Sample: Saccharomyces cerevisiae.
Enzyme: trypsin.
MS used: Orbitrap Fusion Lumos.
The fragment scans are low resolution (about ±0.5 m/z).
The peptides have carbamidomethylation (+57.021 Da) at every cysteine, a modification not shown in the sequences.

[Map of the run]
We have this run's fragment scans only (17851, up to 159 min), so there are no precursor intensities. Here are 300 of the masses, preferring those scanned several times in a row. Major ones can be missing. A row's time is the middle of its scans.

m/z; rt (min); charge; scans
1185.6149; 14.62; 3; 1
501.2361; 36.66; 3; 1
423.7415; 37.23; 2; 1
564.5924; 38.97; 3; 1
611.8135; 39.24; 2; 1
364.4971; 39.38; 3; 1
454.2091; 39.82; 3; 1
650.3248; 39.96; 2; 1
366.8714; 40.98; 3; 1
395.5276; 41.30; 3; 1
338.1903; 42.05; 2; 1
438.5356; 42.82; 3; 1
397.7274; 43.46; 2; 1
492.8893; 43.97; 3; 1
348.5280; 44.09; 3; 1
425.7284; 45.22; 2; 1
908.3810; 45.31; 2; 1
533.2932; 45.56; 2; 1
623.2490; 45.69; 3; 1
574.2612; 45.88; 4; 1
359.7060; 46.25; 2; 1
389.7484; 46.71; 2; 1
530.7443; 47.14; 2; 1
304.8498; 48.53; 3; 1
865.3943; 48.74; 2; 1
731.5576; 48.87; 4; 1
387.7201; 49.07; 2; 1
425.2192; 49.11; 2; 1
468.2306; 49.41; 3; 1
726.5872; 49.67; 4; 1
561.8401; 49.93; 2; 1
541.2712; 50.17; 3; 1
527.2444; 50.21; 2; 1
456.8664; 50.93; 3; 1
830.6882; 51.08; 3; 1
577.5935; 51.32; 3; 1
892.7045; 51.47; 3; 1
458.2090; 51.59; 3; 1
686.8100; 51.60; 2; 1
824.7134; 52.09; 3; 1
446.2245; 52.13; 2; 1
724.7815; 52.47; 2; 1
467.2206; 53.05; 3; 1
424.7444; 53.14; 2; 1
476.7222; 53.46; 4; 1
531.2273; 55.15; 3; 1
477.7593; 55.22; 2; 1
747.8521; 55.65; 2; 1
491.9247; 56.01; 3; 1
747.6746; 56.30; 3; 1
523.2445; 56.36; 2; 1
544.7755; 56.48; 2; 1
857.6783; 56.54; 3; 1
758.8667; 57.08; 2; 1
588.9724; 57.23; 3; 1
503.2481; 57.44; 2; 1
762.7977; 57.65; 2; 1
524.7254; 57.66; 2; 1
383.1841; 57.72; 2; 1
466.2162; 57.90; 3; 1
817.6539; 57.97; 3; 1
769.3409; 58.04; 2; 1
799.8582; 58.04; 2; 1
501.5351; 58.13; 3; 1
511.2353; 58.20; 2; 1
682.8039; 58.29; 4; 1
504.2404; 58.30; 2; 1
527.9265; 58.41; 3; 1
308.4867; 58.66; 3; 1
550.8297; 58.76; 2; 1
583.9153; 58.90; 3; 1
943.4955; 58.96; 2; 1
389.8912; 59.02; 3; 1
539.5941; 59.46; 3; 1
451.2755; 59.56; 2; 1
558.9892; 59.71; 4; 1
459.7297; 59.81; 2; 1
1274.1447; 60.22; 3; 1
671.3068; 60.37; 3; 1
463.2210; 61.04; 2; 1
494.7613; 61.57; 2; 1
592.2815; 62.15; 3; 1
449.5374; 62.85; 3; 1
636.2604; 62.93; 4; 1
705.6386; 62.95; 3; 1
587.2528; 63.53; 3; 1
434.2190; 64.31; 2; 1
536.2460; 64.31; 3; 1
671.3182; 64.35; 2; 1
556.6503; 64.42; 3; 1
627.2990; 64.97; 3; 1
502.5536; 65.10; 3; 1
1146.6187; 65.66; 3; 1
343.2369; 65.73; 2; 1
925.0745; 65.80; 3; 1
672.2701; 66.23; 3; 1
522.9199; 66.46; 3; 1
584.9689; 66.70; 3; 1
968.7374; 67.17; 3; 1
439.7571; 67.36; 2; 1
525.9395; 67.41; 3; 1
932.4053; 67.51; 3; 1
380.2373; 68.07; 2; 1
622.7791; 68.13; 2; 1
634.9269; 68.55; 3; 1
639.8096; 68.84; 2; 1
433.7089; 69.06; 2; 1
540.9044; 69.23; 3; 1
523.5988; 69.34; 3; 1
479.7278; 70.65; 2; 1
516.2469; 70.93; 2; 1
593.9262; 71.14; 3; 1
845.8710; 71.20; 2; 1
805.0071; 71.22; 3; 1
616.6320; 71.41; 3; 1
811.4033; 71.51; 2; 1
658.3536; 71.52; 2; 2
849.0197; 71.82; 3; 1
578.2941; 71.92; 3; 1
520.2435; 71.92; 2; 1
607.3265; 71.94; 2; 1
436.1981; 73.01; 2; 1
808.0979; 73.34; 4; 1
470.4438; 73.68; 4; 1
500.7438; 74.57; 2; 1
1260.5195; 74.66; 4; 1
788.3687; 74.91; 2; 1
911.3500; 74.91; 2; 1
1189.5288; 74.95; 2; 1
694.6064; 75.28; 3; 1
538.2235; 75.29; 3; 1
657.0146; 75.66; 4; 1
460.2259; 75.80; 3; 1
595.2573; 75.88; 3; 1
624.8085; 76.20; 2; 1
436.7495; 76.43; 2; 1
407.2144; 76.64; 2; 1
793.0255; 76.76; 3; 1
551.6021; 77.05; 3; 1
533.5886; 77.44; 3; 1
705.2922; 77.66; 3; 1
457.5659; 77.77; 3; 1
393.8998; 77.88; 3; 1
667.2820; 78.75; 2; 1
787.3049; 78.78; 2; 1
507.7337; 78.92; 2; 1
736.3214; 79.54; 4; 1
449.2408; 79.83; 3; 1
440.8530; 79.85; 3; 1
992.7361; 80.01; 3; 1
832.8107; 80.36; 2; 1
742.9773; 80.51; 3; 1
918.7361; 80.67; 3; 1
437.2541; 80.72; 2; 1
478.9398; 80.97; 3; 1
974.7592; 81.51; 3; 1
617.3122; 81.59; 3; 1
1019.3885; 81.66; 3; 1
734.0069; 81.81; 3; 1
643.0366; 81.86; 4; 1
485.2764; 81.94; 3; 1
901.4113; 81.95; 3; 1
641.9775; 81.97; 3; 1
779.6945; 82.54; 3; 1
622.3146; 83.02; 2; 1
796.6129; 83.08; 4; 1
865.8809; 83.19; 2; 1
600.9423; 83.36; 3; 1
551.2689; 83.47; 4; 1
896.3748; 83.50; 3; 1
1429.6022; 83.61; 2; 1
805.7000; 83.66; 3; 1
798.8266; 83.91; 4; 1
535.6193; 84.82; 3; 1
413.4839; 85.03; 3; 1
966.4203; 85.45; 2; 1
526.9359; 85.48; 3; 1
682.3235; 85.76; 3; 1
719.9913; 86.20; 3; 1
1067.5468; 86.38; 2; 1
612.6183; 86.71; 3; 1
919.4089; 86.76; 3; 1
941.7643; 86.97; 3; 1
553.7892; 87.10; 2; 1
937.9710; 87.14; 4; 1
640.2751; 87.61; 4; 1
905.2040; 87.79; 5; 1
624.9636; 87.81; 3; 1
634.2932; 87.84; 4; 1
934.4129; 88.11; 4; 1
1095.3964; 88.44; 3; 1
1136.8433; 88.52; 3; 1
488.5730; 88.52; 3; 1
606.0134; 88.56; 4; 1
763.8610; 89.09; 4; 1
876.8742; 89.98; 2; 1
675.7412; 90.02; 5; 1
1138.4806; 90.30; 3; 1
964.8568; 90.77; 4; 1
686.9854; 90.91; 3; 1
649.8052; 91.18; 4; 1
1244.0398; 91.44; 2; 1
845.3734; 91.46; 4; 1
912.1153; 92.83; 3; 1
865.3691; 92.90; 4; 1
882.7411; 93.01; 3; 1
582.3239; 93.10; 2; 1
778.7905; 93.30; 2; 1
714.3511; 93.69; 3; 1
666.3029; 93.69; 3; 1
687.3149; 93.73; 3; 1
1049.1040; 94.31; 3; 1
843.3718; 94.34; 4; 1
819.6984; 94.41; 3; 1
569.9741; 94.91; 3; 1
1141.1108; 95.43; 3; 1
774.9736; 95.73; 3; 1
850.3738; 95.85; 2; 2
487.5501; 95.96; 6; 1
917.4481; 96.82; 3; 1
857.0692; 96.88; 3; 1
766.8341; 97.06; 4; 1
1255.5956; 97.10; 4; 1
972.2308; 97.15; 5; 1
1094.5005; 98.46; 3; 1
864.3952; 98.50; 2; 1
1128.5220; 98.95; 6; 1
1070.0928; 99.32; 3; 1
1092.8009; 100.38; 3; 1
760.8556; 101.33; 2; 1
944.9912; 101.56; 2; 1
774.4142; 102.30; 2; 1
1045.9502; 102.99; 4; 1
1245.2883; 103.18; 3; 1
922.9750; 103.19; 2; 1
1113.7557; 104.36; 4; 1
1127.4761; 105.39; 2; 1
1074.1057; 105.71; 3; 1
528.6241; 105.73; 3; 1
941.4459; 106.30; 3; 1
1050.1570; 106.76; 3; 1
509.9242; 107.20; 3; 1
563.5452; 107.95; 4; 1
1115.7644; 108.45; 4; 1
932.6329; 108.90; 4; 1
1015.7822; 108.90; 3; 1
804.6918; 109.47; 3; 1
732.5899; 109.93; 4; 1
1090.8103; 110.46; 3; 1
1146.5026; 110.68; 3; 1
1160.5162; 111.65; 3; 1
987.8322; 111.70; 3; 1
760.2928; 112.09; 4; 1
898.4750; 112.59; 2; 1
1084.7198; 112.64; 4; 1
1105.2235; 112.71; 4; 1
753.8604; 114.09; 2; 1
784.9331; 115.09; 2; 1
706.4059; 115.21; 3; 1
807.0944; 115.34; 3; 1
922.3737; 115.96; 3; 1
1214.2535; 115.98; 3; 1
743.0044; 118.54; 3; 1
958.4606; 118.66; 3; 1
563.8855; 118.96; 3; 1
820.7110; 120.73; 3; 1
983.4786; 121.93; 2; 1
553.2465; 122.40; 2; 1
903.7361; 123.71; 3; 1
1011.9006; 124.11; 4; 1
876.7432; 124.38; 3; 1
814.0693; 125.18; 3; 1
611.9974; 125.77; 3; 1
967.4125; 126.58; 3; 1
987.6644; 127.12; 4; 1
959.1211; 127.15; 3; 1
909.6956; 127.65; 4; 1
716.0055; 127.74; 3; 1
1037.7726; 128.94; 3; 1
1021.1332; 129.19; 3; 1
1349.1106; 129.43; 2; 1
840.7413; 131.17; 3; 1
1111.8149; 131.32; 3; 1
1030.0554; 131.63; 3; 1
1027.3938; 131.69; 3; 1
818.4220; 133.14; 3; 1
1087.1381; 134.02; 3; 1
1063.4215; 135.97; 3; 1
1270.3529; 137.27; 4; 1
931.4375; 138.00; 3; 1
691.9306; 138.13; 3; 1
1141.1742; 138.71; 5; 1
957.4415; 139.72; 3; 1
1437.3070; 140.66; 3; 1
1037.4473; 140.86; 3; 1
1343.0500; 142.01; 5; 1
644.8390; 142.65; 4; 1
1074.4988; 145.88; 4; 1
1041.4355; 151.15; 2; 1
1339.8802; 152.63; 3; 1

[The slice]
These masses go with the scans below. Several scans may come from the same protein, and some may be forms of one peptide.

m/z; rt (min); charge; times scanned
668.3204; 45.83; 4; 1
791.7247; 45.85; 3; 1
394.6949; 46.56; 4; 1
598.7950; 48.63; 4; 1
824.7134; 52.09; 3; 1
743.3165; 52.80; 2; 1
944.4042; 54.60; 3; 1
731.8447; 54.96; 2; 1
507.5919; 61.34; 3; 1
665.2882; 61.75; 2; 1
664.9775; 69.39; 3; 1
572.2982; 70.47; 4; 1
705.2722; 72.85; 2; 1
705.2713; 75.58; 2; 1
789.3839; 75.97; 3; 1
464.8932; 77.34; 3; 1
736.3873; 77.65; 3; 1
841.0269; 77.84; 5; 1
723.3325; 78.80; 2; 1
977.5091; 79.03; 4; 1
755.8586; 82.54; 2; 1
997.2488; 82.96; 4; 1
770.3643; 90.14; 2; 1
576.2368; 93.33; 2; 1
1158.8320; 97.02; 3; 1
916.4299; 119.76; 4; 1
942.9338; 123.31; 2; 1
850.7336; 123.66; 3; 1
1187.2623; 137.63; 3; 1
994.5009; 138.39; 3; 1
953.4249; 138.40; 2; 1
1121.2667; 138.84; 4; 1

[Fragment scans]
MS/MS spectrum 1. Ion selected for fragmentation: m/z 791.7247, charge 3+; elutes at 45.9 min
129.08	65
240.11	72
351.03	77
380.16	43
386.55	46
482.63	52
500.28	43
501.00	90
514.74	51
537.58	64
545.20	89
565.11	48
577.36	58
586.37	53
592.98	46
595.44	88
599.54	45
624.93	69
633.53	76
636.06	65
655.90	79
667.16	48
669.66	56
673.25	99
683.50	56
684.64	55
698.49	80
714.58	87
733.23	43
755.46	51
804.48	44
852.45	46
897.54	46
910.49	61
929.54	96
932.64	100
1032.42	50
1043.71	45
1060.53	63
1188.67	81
Peaks accounted for:
ion	m/z
y4+	545.20
y5+	673.25
y7+	929.54
b6+	804.48
b7+	932.64
b8+	1060.53
b9+	1188.67
Ranked matches:
  YDRLQQQQQQQQQQQQNR (confidence 90%)

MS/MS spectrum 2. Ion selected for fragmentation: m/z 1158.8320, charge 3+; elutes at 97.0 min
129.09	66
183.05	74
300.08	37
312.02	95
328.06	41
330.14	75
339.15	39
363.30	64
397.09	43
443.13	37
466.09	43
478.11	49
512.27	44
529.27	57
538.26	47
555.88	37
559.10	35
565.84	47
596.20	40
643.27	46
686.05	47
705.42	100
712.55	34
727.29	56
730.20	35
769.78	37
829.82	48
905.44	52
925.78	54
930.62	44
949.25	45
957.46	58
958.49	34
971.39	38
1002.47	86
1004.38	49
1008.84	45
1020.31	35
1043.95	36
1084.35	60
Peaks accounted for:
ion	m/z
y3+	363.30
y6+	705.42
y8+	905.44
y17++	1008.84
b3+	330.14
b9+	957.46
y1-H2O+	129.09
b2-H2O+	183.05
b5-H2O+	512.27
b9+ isotope	958.49
Ranked matches:
  EAEVTAELNKENEDVEVDT(ph)EEDAEVENSEK isolated at M+1 (confidence 55%)
  EAEVT(ph)AELNKENEDVEVDTEEDAEVENSEK isolated at M+1 (confidence 30%)

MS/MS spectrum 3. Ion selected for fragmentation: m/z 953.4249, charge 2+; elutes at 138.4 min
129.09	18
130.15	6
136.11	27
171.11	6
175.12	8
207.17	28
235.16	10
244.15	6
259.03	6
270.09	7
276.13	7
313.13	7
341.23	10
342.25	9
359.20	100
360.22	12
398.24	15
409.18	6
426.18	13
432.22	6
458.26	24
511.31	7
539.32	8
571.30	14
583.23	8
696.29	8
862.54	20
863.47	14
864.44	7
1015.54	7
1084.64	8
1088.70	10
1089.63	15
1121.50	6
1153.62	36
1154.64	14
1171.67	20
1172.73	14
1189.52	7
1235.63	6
Peaks accounted for:
ion	m/z
y1+	175.12
y3+	359.20
y4+	458.26
y5+	571.30
y9+	1015.54
b2+	171.11
y2-H2O+	244.15
y3-H2O+	341.23
y10-H3PO4+	1084.64
y11-H3PO4+	1171.67
b5-H3PO4+	426.18
b6-H3PO4+	539.32
a7+	696.29
y3+ isotope	360.22
y11-H3PO4+ isotope	1172.73
Ranked matches:
  IGADS(ph)ISS(ph)SDEILVPSR (confidence 65%)
  IGADS(ph)IS(ph)SSDEILVPSR (confidence 20%)
  IGADS(ph)ISSS(ph)DEILVPSR (confidence 10%)

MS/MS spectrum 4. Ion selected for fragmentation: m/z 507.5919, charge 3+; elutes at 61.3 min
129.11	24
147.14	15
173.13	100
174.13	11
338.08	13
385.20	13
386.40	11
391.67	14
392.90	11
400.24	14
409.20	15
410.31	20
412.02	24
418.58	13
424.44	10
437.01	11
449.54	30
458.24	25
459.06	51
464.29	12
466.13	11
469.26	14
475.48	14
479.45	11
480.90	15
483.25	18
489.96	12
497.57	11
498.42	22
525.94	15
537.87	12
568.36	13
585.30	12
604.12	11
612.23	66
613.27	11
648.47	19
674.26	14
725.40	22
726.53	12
Peaks accounted for:
ion	m/z
y1+	147.14
y4+	483.25
y5+	612.23
y6+	725.40
b12+++	459.06
b6-H3PO4+	585.30
y5+ isotope	613.27
y6+ isotope	726.53
Ranked matches:
  S(ph)ISNSNLLEAHKK (confidence 40%)
  SISNS(ph)NLLEAHKK (confidence 40%)
  SIS(ph)NSNLLEAHKK (confidence 15%)

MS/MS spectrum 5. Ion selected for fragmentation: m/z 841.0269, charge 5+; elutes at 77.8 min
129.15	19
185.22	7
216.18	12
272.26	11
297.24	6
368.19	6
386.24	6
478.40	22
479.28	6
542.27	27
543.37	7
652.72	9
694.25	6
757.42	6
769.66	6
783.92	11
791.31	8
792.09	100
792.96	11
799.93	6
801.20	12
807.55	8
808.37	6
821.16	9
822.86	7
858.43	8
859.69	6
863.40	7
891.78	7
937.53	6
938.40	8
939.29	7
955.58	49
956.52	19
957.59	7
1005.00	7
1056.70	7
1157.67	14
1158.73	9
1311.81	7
Peaks accounted for:
ion	m/z
y5+	542.27
y7+	757.42
y8+	858.43
y9+	955.58
y9++	478.40
y10+	1056.70
y11+	1157.67
y22+++	792.09
b2+	216.18
b6+	694.25
b7+	807.55
b24+++	863.40
y9-H2O+	937.53
y9-NH3+	938.40
b4-H3PO4+	386.24
b22-H2O+++	801.20
b13-H3PO4++ or b12++	652.72
y5+ isotope	543.37
y9+ isotope	956.52
y11+ isotope	1158.73
Ranked matches:
  SKTS(ph)PIISTAHTPQQVAQS(ph)PKAPAQETVTTPTSKPAQAR (confidence 40%)
  SKTS(ph)PIISTAHT(ph)PQQVAQSPKAPAQETVTTPTSKPAQAR (confidence 15%)
  SKT(ph)SPIISTAHTPQQVAQS(ph)PKAPAQETVTTPTSKPAQAR (confidence 5%)
  SKTS(ph)PIIS(ph)TAHTPQQVAQSPKAPAQETVTTPTSKPAQAR (confidence 5%)

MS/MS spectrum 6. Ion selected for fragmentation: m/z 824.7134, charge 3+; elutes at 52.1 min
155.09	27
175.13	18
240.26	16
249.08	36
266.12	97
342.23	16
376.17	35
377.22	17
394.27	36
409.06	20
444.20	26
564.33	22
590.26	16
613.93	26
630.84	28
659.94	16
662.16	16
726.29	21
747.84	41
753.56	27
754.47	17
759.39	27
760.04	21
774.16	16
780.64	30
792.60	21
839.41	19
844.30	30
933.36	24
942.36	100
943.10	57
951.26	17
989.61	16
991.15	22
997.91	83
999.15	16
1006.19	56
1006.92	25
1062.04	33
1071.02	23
Peaks accounted for:
ion	m/z
y1+	175.13
y3+	444.20
b2+	266.12
b3+	394.27
b5+	590.26
b2-NH3+	249.08
b3-H2O+	376.17
b18-H2O++	1006.19
b8-H3PO4++ or y7-H3PO4++	409.06
y14-H3PO4++ or b15-H3PO4++	774.16
y16++ or y17-H3PO4++	942.36
y18-H3PO4++ or y17++	991.15
Ranked matches:
  HQQPVAS(ph)STVNSNKSS(ph)TDIRR (confidence 10%)
  HQQPVAS(ph)S(ph)TVNSNKSSTDIRR (confidence 10%)
  HQQPVAS(ph)STVNSNKS(ph)STDIRR (confidence 10%)
  HQQPVAS(ph)STVNS(ph)NKSSTDIRR (confidence 5%)

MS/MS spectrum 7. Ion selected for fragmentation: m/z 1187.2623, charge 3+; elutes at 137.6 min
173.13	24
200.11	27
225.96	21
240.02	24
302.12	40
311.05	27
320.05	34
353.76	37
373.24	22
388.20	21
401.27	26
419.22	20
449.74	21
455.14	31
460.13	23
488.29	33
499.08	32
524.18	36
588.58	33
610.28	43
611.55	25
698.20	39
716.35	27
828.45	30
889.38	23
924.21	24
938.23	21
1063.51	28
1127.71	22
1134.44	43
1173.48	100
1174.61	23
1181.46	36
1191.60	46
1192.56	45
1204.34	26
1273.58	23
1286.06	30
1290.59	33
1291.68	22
Peaks accounted for:
ion	m/z
y4+	488.29
y10+	1063.51
y11+	1134.44
y12+	1191.60
y13+	1290.59
b2+	173.13
b5+	460.13
b7+	716.35
y13-NH3+	1273.58
prec-H2O+++	1181.46
y13+ isotope	1291.68
Ranked matches:
  TASSLQQPQQQQPIS(ph)PPLFLVGAGTSENSNLNK (confidence 90%)

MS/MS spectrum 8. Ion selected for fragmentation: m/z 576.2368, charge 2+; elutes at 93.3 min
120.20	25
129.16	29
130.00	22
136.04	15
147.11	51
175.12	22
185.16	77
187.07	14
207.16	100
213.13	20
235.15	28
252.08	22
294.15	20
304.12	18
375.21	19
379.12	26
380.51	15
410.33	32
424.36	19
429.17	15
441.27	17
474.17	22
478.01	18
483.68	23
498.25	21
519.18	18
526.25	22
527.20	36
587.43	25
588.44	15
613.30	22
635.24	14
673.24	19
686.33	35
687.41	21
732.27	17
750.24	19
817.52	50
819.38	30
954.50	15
Peaks accounted for:
ion	m/z
y1+	147.11
y2+	294.15
y3+	441.27
y5+	635.24
y6+	750.24
b2+	235.15
y1-H2O+	129.16
y6-H2O+	732.27
y7-H3PO4+	819.38
y7-H3PO4++	410.33
y8-H3PO4++	483.68
b3-H3PO4+	304.12
b6-H3PO4+	613.30
a2+	207.16
prec-H3PO4++	527.20
imm(F)	120.20
Ranked matches:
  SFS(ph)DGHFFK (confidence 99%)

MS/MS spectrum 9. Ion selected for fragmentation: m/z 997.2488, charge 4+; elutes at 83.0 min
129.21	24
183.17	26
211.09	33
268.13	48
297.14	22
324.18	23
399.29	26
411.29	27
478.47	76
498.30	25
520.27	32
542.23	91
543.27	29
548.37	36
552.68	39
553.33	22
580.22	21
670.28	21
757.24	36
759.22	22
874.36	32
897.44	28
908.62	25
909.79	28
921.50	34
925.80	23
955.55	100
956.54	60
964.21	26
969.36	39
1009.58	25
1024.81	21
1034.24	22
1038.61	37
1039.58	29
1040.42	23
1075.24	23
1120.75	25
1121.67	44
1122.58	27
Peaks accounted for:
ion	m/z
y5+	542.23
y6+	670.28
y7+	757.24
y9+	955.55
y9++	478.47
b4+	399.29
b9+	908.62
b10+	1009.58
y10-H3PO4+	1038.61
b3-H2O+	268.13
y5+ isotope	543.27
y9+ isotope	956.54
y10-H3PO4+ isotope	1039.58
Ranked matches:
  TSPIISTAHTPQQVAQS(ph)PKAPAQETVTT(ph)PTSKPAQAR (confidence 40%)
  TSPIISTAHTPQQVAQSPKAPAQET(ph)VTT(ph)PTSKPAQAR (confidence 10%)
  TSPIISTAHTPQQVAQS(ph)PKAPAQET(ph)VTTPTSKPAQAR (confidence 10%)
  TSPIISTAHTPQQVAQS(ph)PKAPAQETVT(ph)TPTSKPAQAR (confidence 5%)

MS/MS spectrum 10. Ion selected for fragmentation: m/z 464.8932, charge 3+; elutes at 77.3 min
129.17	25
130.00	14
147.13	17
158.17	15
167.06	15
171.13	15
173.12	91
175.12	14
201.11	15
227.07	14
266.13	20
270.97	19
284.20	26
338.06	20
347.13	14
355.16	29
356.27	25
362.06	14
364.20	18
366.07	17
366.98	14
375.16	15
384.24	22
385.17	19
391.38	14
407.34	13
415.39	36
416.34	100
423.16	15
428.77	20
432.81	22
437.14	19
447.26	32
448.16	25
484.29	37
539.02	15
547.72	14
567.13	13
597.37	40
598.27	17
Peaks accounted for:
ion	m/z
y1+	147.13
y2+	284.20
y3+	355.16
y4+	484.29
y5+	597.37
b2+	201.11
y1-H2O+	129.17
y8-H3PO4++	447.26
b4-H2O+	384.24
a2+	173.12
y5+ isotope	598.27
Ranked matches:
  SISNS(ph)NLLEAHK (confidence 70%)
  SIS(ph)NSNLLEAHK (confidence 25%)

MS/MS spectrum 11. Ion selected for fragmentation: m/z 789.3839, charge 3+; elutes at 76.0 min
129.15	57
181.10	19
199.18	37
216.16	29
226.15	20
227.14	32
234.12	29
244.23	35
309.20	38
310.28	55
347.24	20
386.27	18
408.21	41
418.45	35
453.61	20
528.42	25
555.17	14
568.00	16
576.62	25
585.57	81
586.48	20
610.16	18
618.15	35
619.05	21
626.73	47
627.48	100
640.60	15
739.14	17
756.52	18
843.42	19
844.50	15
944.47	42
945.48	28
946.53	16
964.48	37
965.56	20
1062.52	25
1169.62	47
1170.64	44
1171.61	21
Peaks accounted for:
ion	m/z
y2+	244.23
y9+	1062.52
b2+	216.16
y1-H2O+	129.15
y2-H2O+	226.15
y9-H3PO4+	964.48
b2-NH3+	199.18
b4-H3PO4+	386.27
b14-H2O++	756.52
y5+ or b17+++	610.16
Ranked matches:
  SKTS(ph)PIISTAHTPQQVAQS(ph)PK (confidence 55%)
  SKTSPIISTAHT(ph)PQQVAQS(ph)PK (confidence 25%)

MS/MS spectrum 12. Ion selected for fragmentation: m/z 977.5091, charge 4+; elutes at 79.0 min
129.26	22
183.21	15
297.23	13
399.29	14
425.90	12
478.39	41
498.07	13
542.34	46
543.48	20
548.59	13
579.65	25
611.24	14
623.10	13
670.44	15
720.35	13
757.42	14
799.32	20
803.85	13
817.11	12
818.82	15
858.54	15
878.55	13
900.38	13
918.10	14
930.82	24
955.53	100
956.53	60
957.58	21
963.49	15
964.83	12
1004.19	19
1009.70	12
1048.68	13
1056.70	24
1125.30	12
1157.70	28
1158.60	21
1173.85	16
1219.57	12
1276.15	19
Peaks accounted for:
ion	m/z
y5+	542.34
y6+	670.44
y7+	757.42
y8+	858.54
y9+	955.53
y9++	478.39
y10+	1056.70
y11+	1157.70
y11++	579.65
b4+	399.29
b10+	1009.70
y5+ isotope	543.48
y9+ isotope	956.53
y11+ isotope	1158.60
Ranked matches:
  TSPIISTAHTPQQVAQS(ph)PKAPAQETVTTPTSKPAQAR isolated at M+1 (confidence 50%)
  TSPIISTAHTPQQVAQSPKAPAQET(ph)VTTPTSKPAQAR isolated at M+1 (confidence 15%)
  TSPIISTAHT(ph)PQQVAQSPKAPAQETVTTPTSKPAQAR isolated at M+1 (confidence 10%)

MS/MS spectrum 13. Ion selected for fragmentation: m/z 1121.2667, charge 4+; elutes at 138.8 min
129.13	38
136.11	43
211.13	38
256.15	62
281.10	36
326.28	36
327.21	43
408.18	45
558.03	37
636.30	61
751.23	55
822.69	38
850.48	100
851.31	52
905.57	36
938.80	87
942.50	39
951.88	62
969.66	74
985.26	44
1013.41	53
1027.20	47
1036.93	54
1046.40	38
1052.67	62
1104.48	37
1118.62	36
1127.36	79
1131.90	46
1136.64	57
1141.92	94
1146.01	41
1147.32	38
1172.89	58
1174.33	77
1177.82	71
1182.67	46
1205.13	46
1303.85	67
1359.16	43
Peaks accounted for: no ion series assigned
Ranked matches: none found

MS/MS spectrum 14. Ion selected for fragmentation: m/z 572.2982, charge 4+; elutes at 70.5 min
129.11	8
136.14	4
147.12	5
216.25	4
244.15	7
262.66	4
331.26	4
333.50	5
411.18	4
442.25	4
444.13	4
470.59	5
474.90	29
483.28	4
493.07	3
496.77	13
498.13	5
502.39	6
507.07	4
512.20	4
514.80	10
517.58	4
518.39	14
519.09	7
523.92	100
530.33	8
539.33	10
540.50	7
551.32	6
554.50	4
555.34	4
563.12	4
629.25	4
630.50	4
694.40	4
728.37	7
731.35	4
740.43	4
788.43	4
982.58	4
Peaks accounted for:
ion	m/z
y1+	147.12
y2+	244.15
y3+	331.26
y5+	530.33
y6+	629.25
y9+	982.58
b2+	216.25
b6+	694.40
y1-H2O+	129.11
y4-NH3+	442.25
b5-H3PO4+	483.28
Ranked matches:
  SKTS(ph)PIISTAHTPQQVAQSPK (confidence 50%)
  SKTSPIISTAHT(ph)PQQVAQSPK (confidence 15%)
  SKT(ph)SPIISTAHTPQQVAQSPK (confidence 10%)
  SKTSPIIS(ph)TAHTPQQVAQSPK (confidence 10%)

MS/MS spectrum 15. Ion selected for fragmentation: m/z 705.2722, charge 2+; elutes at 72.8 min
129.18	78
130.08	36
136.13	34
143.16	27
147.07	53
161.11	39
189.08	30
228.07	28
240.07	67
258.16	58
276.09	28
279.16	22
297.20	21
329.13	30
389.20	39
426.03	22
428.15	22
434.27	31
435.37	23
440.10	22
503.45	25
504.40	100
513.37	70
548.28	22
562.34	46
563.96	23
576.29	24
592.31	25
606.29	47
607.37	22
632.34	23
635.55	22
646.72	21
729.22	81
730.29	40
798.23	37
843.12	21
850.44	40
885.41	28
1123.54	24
Peaks accounted for:
ion	m/z
y1+	147.07
y3+	389.20
y4+	504.40
y5+	632.34
y6+	729.22
b2+	189.08
y10-H3PO4+	1123.54
y10-H3PO4++	562.34
b4-H2O+	329.13
a2+	161.11
b3-H2O+ or y2-H2O+	258.16
b3+ or y2+	276.09
y6+ isotope	730.29
Ranked matches:
  TSSAS(ph)S(ph)PQDLEK (confidence 70%)
  TSS(ph)ASS(ph)PQDLEK (confidence 25%)

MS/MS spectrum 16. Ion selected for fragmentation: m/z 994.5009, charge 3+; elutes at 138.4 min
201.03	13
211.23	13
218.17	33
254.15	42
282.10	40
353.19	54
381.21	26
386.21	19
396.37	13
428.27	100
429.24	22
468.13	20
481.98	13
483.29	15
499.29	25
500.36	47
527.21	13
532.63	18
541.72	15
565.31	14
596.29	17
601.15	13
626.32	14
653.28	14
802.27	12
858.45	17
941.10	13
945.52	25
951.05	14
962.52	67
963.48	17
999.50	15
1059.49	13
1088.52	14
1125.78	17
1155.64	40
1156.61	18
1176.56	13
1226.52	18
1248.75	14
Peaks accounted for:
ion	m/z
y4+	500.36
y8+	858.45
y9+	945.52
y11+	1155.64
b4+	499.29
b5+	596.29
y3-NH3+	386.21
y4-NH3+	483.29
b22-H2O++	1125.78
y11+ isotope	1156.61
Ranked matches:
  AFLS(ph)PSTQLVPTNTSTTPLSGSLTPNNR (confidence 60%)
  AFLSPSTQLVPTNTSTT(ph)PLSGSLTPNNR (confidence 10%)

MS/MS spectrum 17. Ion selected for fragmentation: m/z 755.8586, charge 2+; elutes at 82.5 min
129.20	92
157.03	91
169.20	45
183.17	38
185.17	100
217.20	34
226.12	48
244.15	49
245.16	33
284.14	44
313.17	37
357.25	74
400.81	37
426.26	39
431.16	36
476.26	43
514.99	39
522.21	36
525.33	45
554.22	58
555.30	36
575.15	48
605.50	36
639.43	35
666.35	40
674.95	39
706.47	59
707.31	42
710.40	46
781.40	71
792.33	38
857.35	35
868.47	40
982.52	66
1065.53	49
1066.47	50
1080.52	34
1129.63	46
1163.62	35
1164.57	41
Peaks accounted for:
ion	m/z
y3+	357.25
y10+	1080.52
b2+	185.17
b3+	284.14
b4+	431.16
y1-H2O+	129.20
y4-H3PO4+	426.26
y5-H3PO4+	525.33
y6-H3PO4+	639.43
y7-H3PO4+	710.40
y8-H3PO4+	781.40
y9-H3PO4+	868.47
y10-H3PO4+	982.52
y11-H3PO4+	1129.63
a2+	157.03
prec-H3PO4++	706.47
Ranked matches:
  SPVM(ox)NSAANVS(ph)PLK (confidence 99%)

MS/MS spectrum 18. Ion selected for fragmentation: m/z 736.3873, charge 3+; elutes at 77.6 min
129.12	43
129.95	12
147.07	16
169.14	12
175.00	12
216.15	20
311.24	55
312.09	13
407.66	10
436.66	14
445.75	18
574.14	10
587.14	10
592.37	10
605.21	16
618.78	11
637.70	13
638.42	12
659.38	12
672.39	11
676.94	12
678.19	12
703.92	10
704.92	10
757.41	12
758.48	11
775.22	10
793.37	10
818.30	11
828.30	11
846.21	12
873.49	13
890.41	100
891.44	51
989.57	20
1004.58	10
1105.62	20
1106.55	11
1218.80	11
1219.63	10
Peaks accounted for:
ion	m/z
y1+	175.00
y10+	1105.62
y11+	1218.80
b5+	605.21
b9+	989.57
b3-H3PO4+	311.24
b10-H3PO4+	1004.58
b16-H3PO4++	818.30
a1+	129.12
b8++ or y8++	445.75
b5-H2O+ or b11-NH3++	587.14
y12++ or b12++	659.38
b7-H2O+ or y7-H2O+	775.22
y7+ or b7+	793.37
y8-NH3+ or b8-NH3+	873.49
y8+ or b8+	890.41
prec-H3PO4+++	703.92
y10+ isotope	1106.55
y11+ isotope	1219.63
Ranked matches:
  RAT(ph)PVSTPVISKPSMTTTPR (confidence 95%)

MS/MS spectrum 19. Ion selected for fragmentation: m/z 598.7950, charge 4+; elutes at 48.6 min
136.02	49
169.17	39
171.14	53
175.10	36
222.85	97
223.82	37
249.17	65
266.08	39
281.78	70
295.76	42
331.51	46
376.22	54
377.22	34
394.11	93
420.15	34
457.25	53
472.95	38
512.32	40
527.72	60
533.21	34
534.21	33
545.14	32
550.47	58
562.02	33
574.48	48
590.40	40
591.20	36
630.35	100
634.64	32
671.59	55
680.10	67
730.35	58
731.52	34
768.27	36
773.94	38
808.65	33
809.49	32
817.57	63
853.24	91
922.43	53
Peaks accounted for:
ion	m/z
y1+	175.10
b2+	266.08
b3+	394.11
b5+	590.40
b5++	295.76
prec-H3PO4++++	574.48
Ranked matches:
  HQQPVASSTVNSNKS(ph)STDIRR (confidence 30%)
  HQQPVASSTVNSNKSS(ph)TDIRR (confidence 30%)
  HQQPVASSTVNS(ph)NKSSTDIRR (confidence 20%)
  HQQPVASSTVNSNKSST(ph)DIRR (confidence 15%)

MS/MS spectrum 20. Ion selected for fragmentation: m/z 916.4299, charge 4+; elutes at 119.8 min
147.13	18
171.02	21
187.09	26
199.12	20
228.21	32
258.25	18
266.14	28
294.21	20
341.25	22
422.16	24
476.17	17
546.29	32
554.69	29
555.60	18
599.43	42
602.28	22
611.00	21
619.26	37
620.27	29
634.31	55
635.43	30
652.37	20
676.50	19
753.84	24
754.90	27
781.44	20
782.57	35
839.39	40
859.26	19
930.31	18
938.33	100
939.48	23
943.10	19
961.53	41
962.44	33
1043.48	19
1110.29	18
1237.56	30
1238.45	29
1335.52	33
Peaks accounted for:
ion	m/z
y1+	147.13
y3+	422.16
y5+	634.31
y8+	961.53
y13++	753.84
y14++	782.57
y15++	839.39
y17++	938.33
b2+	266.14
b6+	652.37
b11+	1335.52
y2-NH3+	258.25
b8-H2O+	930.31
b10-H3PO4++	554.69
b11-H3PO4+	1237.56
b11-H3PO4++	619.26
b7+ or b13++	781.44
y5+ isotope	635.43
b11-H3PO4+ isotope	1238.45
Ranked matches:
  HQASNNES(ph)EEEIINLPTIGPPVHDPTEPDFQK (confidence 80%)
  HQAS(ph)NNESEEEIINLPTIGPPVHDPTEPDFQK (confidence 5%)

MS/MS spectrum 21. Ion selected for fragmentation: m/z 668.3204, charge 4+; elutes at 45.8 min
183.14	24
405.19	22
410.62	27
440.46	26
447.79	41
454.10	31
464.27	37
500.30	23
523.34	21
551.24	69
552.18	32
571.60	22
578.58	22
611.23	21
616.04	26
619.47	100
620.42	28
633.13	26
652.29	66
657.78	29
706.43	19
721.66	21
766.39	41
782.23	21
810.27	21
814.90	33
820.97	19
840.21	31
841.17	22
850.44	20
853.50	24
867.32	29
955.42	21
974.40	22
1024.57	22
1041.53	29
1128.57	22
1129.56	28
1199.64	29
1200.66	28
Peaks accounted for:
ion	m/z
y4+	464.27
y5+	551.24
y6+	652.29
y7+	766.39
y8+	867.32
y10+	1041.53
y11+	1128.57
y12+	1199.64
y17++	840.21
y25+++	820.97
b7+	706.43
y10-NH3+	1024.57
b5-H2O+	454.10
a2+	183.14
y5+ isotope	552.18
Ranked matches:
  LPSSSPHSQAPSGHTASSSTNTSSTTR (confidence 90%)

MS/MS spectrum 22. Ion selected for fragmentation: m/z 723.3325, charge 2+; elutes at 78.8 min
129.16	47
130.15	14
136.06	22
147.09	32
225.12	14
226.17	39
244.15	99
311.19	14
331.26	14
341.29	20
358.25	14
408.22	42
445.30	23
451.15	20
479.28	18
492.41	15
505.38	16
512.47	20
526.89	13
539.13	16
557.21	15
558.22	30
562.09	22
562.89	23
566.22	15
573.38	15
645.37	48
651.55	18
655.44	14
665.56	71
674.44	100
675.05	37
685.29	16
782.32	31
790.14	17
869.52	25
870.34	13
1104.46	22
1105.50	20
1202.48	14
Peaks accounted for:
ion	m/z
y1+	147.09
y2+	244.15
y3+	358.25
y4+	445.30
y5+	558.22
y6+	645.37
y7+	782.32
y8+	869.52
b2+	225.12
b11+	1202.48
y1-H2O+	129.16
y2-H2O+	226.17
y3-NH3+	341.29
y10-H3PO4++	505.38
b4-H3PO4+	408.22
b5-H3PO4+	479.28
b6-H3PO4+	566.22
b8-H3PO4+	790.14
b11-H3PO4+	1104.46
a3+	311.19
prec-H3PO4++	674.44
Ranked matches:
  (pyro)-QINS(ph)ASHSLSNPK (confidence 95%)

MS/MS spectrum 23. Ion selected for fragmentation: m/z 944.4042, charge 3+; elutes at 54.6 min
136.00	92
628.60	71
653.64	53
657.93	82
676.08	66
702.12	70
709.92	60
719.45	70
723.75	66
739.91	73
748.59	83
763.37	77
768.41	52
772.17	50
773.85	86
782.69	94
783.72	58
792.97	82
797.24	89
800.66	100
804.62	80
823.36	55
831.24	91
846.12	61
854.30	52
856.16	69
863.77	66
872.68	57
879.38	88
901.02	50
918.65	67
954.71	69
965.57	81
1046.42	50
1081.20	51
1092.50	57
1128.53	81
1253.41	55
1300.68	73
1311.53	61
Peaks accounted for: no ion series assigned
Ranked matches: unknown

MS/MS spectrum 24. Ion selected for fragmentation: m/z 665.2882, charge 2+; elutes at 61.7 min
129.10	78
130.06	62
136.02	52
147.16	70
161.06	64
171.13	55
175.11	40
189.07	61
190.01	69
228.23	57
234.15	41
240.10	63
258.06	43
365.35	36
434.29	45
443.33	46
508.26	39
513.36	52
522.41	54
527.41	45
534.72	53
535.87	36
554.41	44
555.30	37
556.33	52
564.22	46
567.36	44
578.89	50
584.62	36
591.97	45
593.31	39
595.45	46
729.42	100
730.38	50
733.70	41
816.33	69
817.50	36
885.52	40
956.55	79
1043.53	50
Peaks accounted for:
ion	m/z
y1+	147.16
y6+	729.42
y6++	365.35
b2+	189.07
b5+	434.29
y1-H2O+	129.10
y8-H3PO4+	885.52
y10-H3PO4+	1043.53
b2-H2O+	171.13
a2+	161.06
y9-H3PO4+ or b10-H3PO4+	956.55
y6+ isotope	730.38
Ranked matches:
  TSSASS(ph)PQDLEK (confidence 90%)
  TSSAS(ph)SPQDLEK (confidence 5%)

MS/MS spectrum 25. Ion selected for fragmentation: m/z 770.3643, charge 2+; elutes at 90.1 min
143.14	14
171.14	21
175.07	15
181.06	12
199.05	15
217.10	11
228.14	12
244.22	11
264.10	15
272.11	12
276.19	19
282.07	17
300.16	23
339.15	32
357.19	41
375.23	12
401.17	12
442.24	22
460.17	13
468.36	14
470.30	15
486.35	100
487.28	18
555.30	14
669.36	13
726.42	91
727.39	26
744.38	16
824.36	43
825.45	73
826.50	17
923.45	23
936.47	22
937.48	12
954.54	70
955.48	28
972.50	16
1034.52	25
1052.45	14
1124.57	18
Peaks accounted for:
ion	m/z
y1+	175.07
y2+	276.19
y4+	486.35
y7+	824.36
y8+	923.45
y9+	1052.45
b2+	217.10
b4+	375.23
y4-H2O+	468.36
y5-H3PO4+	555.30
y6-H3PO4+	669.36
y7-H3PO4+	726.42
y8-H3PO4+	825.45
y9-H3PO4+	954.54
y9-H2O+	1034.52
y11-H3PO4+	1124.57
b2-H2O+	199.05
b3-H2O+	300.16
b4-H2O+	357.19
b5-H2O+	470.30
a5+	460.17
y4+ isotope	487.28
y7-H3PO4+ isotope	727.39
y8-H3PO4+ isotope	826.50
y9-H3PO4+ isotope	955.48
Ranked matches:
  ESTGIEVGNS(ph)PITR (confidence 99%)

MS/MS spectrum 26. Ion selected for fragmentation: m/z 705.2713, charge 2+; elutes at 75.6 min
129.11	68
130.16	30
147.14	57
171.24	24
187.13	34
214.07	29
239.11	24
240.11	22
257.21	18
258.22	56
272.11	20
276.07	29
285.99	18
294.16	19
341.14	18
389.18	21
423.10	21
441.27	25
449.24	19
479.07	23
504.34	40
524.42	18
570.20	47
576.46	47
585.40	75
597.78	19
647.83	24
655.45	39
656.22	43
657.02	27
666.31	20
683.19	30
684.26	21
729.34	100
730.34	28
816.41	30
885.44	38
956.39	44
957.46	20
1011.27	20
Peaks accounted for:
ion	m/z
y1+	147.14
y2+	276.07
y3+	389.18
y4+	504.34
y6+	729.34
y7+	816.41
y1-H2O+	129.11
a4+	479.07
prec-H3PO4++	656.22
y6+ isotope	730.34
Ranked matches:
  TS(ph)S(ph)ASSPQDLEK (confidence 60%)
  T(ph)SS(ph)ASSPQDLEK (confidence 25%)

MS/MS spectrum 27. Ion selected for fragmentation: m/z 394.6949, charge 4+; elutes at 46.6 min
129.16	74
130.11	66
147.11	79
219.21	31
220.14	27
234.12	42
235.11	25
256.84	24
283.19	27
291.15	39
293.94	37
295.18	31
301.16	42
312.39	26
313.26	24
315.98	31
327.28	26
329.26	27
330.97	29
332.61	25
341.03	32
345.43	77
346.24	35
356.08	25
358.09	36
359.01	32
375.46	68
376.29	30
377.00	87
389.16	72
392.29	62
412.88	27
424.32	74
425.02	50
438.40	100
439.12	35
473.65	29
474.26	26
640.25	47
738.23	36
Peaks accounted for:
ion	m/z
y1+	147.11
y2+	234.12
y3+	291.15
y4+	392.29
y12+++	474.26
b5+	738.23
b6++	438.40
b8+++	358.09
b5-H3PO4+	640.25
b6-H3PO4++	389.16
a1+ or y1-H2O+	129.16
Ranked matches:
  RNS(ph)YHHVPLTGSK (confidence 85%)
  RNSY(ph)HHVPLTGSK (confidence 10%)

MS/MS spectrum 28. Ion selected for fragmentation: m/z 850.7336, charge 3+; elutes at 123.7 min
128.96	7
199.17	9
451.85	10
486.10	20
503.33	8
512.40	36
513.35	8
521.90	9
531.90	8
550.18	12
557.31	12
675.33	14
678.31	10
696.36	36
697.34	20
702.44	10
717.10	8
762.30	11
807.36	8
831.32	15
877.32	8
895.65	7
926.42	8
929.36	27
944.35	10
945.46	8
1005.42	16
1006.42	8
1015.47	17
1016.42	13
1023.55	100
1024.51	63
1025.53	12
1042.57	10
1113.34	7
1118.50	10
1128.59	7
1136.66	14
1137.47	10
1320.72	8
Peaks accounted for:
ion	m/z
y6+	696.36
y8+	926.42
y9+	1023.55
y9++	512.40
y10+	1136.66
y12+	1320.72
y14+++	521.90
y7-H2O+	807.36
y9-H2O++	503.33
b5-H2O+	550.18
a7+	831.32
b6-H2O+ or y6-H2O+	678.31
y6+ isotope	697.34
y9+ isotope	1024.51
y10+ isotope	1137.47
Ranked matches:
  ST(ph)PSDQYEEIAIIPTEPLHSDK (confidence 55%)
  STPS(ph)DQYEEIAIIPTEPLHSDK (confidence 20%)
  S(ph)TPSDQYEEIAIIPTEPLHSDK (confidence 10%)

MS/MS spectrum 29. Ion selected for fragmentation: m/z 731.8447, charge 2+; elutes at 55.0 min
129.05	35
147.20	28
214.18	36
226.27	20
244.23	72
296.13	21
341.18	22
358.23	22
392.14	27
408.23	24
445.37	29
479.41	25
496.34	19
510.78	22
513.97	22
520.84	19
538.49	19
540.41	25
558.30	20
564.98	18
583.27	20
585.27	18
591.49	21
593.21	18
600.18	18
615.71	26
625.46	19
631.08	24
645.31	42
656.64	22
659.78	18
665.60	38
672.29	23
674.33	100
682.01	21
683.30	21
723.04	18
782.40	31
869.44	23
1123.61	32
Relative to scan 22, this peptide measures about 17.02 Da heavier. The peaks in common include scan 22's y1+, y2+, y3+, y4+, y5+, y6+, y7+ and y8+.
Peaks accounted for:
ion	m/z
y1+	147.20
y2+	244.23
y3+	358.23
y4+	445.37
y5+	558.30
y6+	645.31
y7+	782.40
y8+	869.44
y1-H2O+	129.05
y2-H2O+	226.27
y3-NH3+	341.18
y5-H2O+	540.41
y11-H3PO4+	1123.61
b5-H3PO4+	496.34
b6-H3PO4+	583.27
a2+	214.18
prec-H2O++	723.04
Ranked matches:
  QINS(ph)ASHSLSNPK (confidence 90%)
  QINSAS(ph)HSLSNPK (confidence 10%)

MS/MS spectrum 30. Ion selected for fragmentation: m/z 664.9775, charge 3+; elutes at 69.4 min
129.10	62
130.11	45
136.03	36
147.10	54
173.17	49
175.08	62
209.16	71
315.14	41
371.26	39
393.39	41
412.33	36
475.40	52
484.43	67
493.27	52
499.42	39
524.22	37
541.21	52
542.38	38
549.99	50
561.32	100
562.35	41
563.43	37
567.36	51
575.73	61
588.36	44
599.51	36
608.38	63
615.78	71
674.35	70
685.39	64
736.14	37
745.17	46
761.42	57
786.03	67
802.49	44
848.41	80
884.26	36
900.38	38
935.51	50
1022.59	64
Peaks accounted for:
ion	m/z
y1+	175.08
y5+	561.32
y6+	674.35
y7+	761.42
y8+	848.41
y9+	935.51
y10+	1022.59
b3+	315.14
b8+	884.26
b11-H3PO4++	524.22
a1+	129.10
y5+ isotope	562.35
Ranked matches:
  RASSSS(ph)NNSSSSSITTALR (confidence 30%)
  RASSS(ph)SNNSSSSSITTALR (confidence 30%)
  RASS(ph)SSNNSSSSSITTALR (confidence 25%)
  RAS(ph)SSSNNSSSSSITTALR (confidence 10%)

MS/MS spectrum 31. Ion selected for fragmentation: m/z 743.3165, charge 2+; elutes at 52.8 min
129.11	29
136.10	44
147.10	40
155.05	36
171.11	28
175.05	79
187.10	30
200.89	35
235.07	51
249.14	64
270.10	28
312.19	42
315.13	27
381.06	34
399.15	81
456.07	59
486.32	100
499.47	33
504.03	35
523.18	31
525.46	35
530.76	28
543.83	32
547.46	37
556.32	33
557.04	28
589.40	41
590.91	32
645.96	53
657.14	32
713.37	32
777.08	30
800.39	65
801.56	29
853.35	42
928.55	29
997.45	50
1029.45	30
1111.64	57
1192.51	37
Peaks accounted for:
ion	m/z
y1+	175.05
y2+	312.19
y3+	399.15
y4+	486.32
y6+	713.37
y7+	800.39
y8+	928.55
y9-H3PO4+	997.45
y9-H3PO4++	499.47
y10-H3PO4++	556.32
a2+	249.14
y7+ isotope	801.56
Ranked matches:
  FENS(ph)QSNLSSHR (confidence 95%)

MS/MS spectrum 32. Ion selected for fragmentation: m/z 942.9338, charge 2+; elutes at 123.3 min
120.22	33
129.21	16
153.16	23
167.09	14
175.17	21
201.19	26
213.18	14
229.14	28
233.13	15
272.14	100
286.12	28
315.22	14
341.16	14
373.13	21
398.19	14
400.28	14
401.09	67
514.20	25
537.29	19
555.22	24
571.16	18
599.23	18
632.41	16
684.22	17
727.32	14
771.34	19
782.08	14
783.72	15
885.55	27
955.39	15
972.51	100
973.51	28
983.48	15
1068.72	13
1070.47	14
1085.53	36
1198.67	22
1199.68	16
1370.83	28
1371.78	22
Peaks accounted for:
ion	m/z
y1+	175.17
y2+	272.14
y6+	782.08
y8+	983.48
y9+	1070.47
b3+	286.12
y3-H3PO4+	341.16
y5-H3PO4+	555.22
y7-H3PO4+	771.34
y8-H3PO4+	885.55
y9-H3PO4+	972.51
y10-H3PO4+	1085.53
y11-H3PO4+	1198.67
y13-H3PO4+	1370.83
b6-H2O+	571.16
b7-H2O+ or y6-H3PO4+	684.22
y9-H3PO4+ isotope	973.51
y11-H3PO4+ isotope	1199.68
y13-H3PO4+ isotope	1371.78
Ranked matches:
  TSPMGDLLSNSETLS(ph)PR (confidence 95%)

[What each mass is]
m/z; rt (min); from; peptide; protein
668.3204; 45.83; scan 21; LPSSSPHSQAPSGHTASSSTNTSSTTR; RSP5
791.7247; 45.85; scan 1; YDRLQQQQQQQQQQQQNR; YPL229W
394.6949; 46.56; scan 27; RNS(ph)YHHVPLTGSK (site uncertain); GYP5
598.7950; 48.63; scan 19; HQQPVASSTVNSNKS(ph)STDIRR (site uncertain); STE20
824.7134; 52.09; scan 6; HQQPVAS(ph)STVNSNKSS(ph)TDIRR (only a guess); STE20, if the peptide is right
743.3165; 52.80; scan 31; FENS(ph)QSNLSSHR; YSP2
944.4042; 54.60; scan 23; unlabelled; -
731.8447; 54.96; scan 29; QINS(ph)ASHSLSNPK (site uncertain); STE20
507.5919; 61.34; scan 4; S(ph)ISNSNLLEAHKK (site uncertain); NUD1
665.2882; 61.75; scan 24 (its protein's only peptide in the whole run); TSSASS(ph)PQDLEK (site uncertain); ATO3 (rests on one peptide)
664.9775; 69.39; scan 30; RASSSS(ph)NNSSSSSITTALR (site uncertain); STE20
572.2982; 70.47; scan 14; SKTS(ph)PIISTAHTPQQVAQSPK (site uncertain); STE20
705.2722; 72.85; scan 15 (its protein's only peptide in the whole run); TSSAS(ph)S(ph)PQDLEK (site uncertain); ATO3 (rests on one peptide)
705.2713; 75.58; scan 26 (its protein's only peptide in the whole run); TS(ph)S(ph)ASSPQDLEK (site uncertain); ATO3 (rests on one peptide)
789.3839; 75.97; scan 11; SKTS(ph)PIISTAHTPQQVAQS(ph)PK (uncertain); STE20, if the peptide is right
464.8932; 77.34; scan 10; SISNS(ph)NLLEAHK (site uncertain); NUD1
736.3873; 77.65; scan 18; RAT(ph)PVSTPVISKPSMTTTPR; STE20
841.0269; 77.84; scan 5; SKTS(ph)PIISTAHTPQQVAQS(ph)PKAPAQETVTTPTSKPAQAR (only a guess); STE20, if the peptide is right
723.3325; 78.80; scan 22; (pyro)-QINS(ph)ASHSLSNPK; STE20
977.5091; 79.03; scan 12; TSPIISTAHTPQQVAQS(ph)PKAPAQETVTTPTSKPAQAR isolated at M+1 (uncertain); STE20, if the peptide is right
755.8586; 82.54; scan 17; SPVM(ox)NSAANVS(ph)PLK; STE20
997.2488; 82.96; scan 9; TSPIISTAHTPQQVAQS(ph)PKAPAQETVTT(ph)PTSKPAQAR (only a guess); STE20, if the peptide is right
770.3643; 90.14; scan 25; ESTGIEVGNS(ph)PITR; YFR016C
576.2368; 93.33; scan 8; SFS(ph)DGHFFK; YSP2
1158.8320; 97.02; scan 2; EAEVTAELNKENEDVEVDT(ph)EEDAEVENSEK isolated at M+1 (site uncertain); YFR016C
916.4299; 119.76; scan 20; HQASNNES(ph)EEEIINLPTIGPPVHDPTEPDFQK (site uncertain); YSP2
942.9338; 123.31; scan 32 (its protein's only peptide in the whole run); TSPMGDLLSNSETLS(ph)PR; ECM22 (rests on one peptide)
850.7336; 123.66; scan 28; ST(ph)PSDQYEEIAIIPTEPLHSDK (site uncertain); GYP5
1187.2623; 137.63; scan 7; TASSLQQPQQQQPIS(ph)PPLFLVGAGTSENSNLNK; YPL229W
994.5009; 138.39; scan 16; AFLS(ph)PSTQLVPTNTSTTPLSGSLTPNNR (uncertain); YSP2, if the peptide is right
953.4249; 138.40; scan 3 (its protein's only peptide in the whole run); IGADS(ph)ISS(ph)SDEILVPSR (site uncertain); YCT1 (rests on one peptide)
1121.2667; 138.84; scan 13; unlabelled; -

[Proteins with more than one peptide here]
- Scans 1 and 7: 2 peptides of Uncharacterized protein YPL229W (YPL229W, Q99395). These scans cover residues 36-86 of its 206 residues.
- Scans 2 and 25: 2 peptides of Uncharacterized protein YFR016C (YFR016C, P43597). These scans cover residues 171-184 and 843-872 of its 1233 residues.
- Scans 4 and 10: 2 peptides of Protein NUD1 (NUD1, P32336). These scans cover residues 417-429 of its 851 residues.
- Scans 8, 20 and 31: 3 peptides of Membrane-anchored lipid-binding protein YSP2 (YSP2, Q06681). These scans cover residues 11-19, 502-513 and 1025-1056 of its 1438 residues. Scan 16 may belong here too.
- Scans 14, 17, 18, 19, 22, 29 and 30: 6 peptides of Serine/threonine-protein kinase STE20 (STE20, Q03497). These scans cover residues 181-233, 318-336, 492-505 and 544-564 of its 939 residues. Scans 5, 6, 9, 11 and 12 may belong here too.
- Scans 27 and 28: 2 peptides of GTPase-activating protein GYP5 (GYP5, Q12344). These scans cover residues 37-58 and 337-349 of its 894 residues.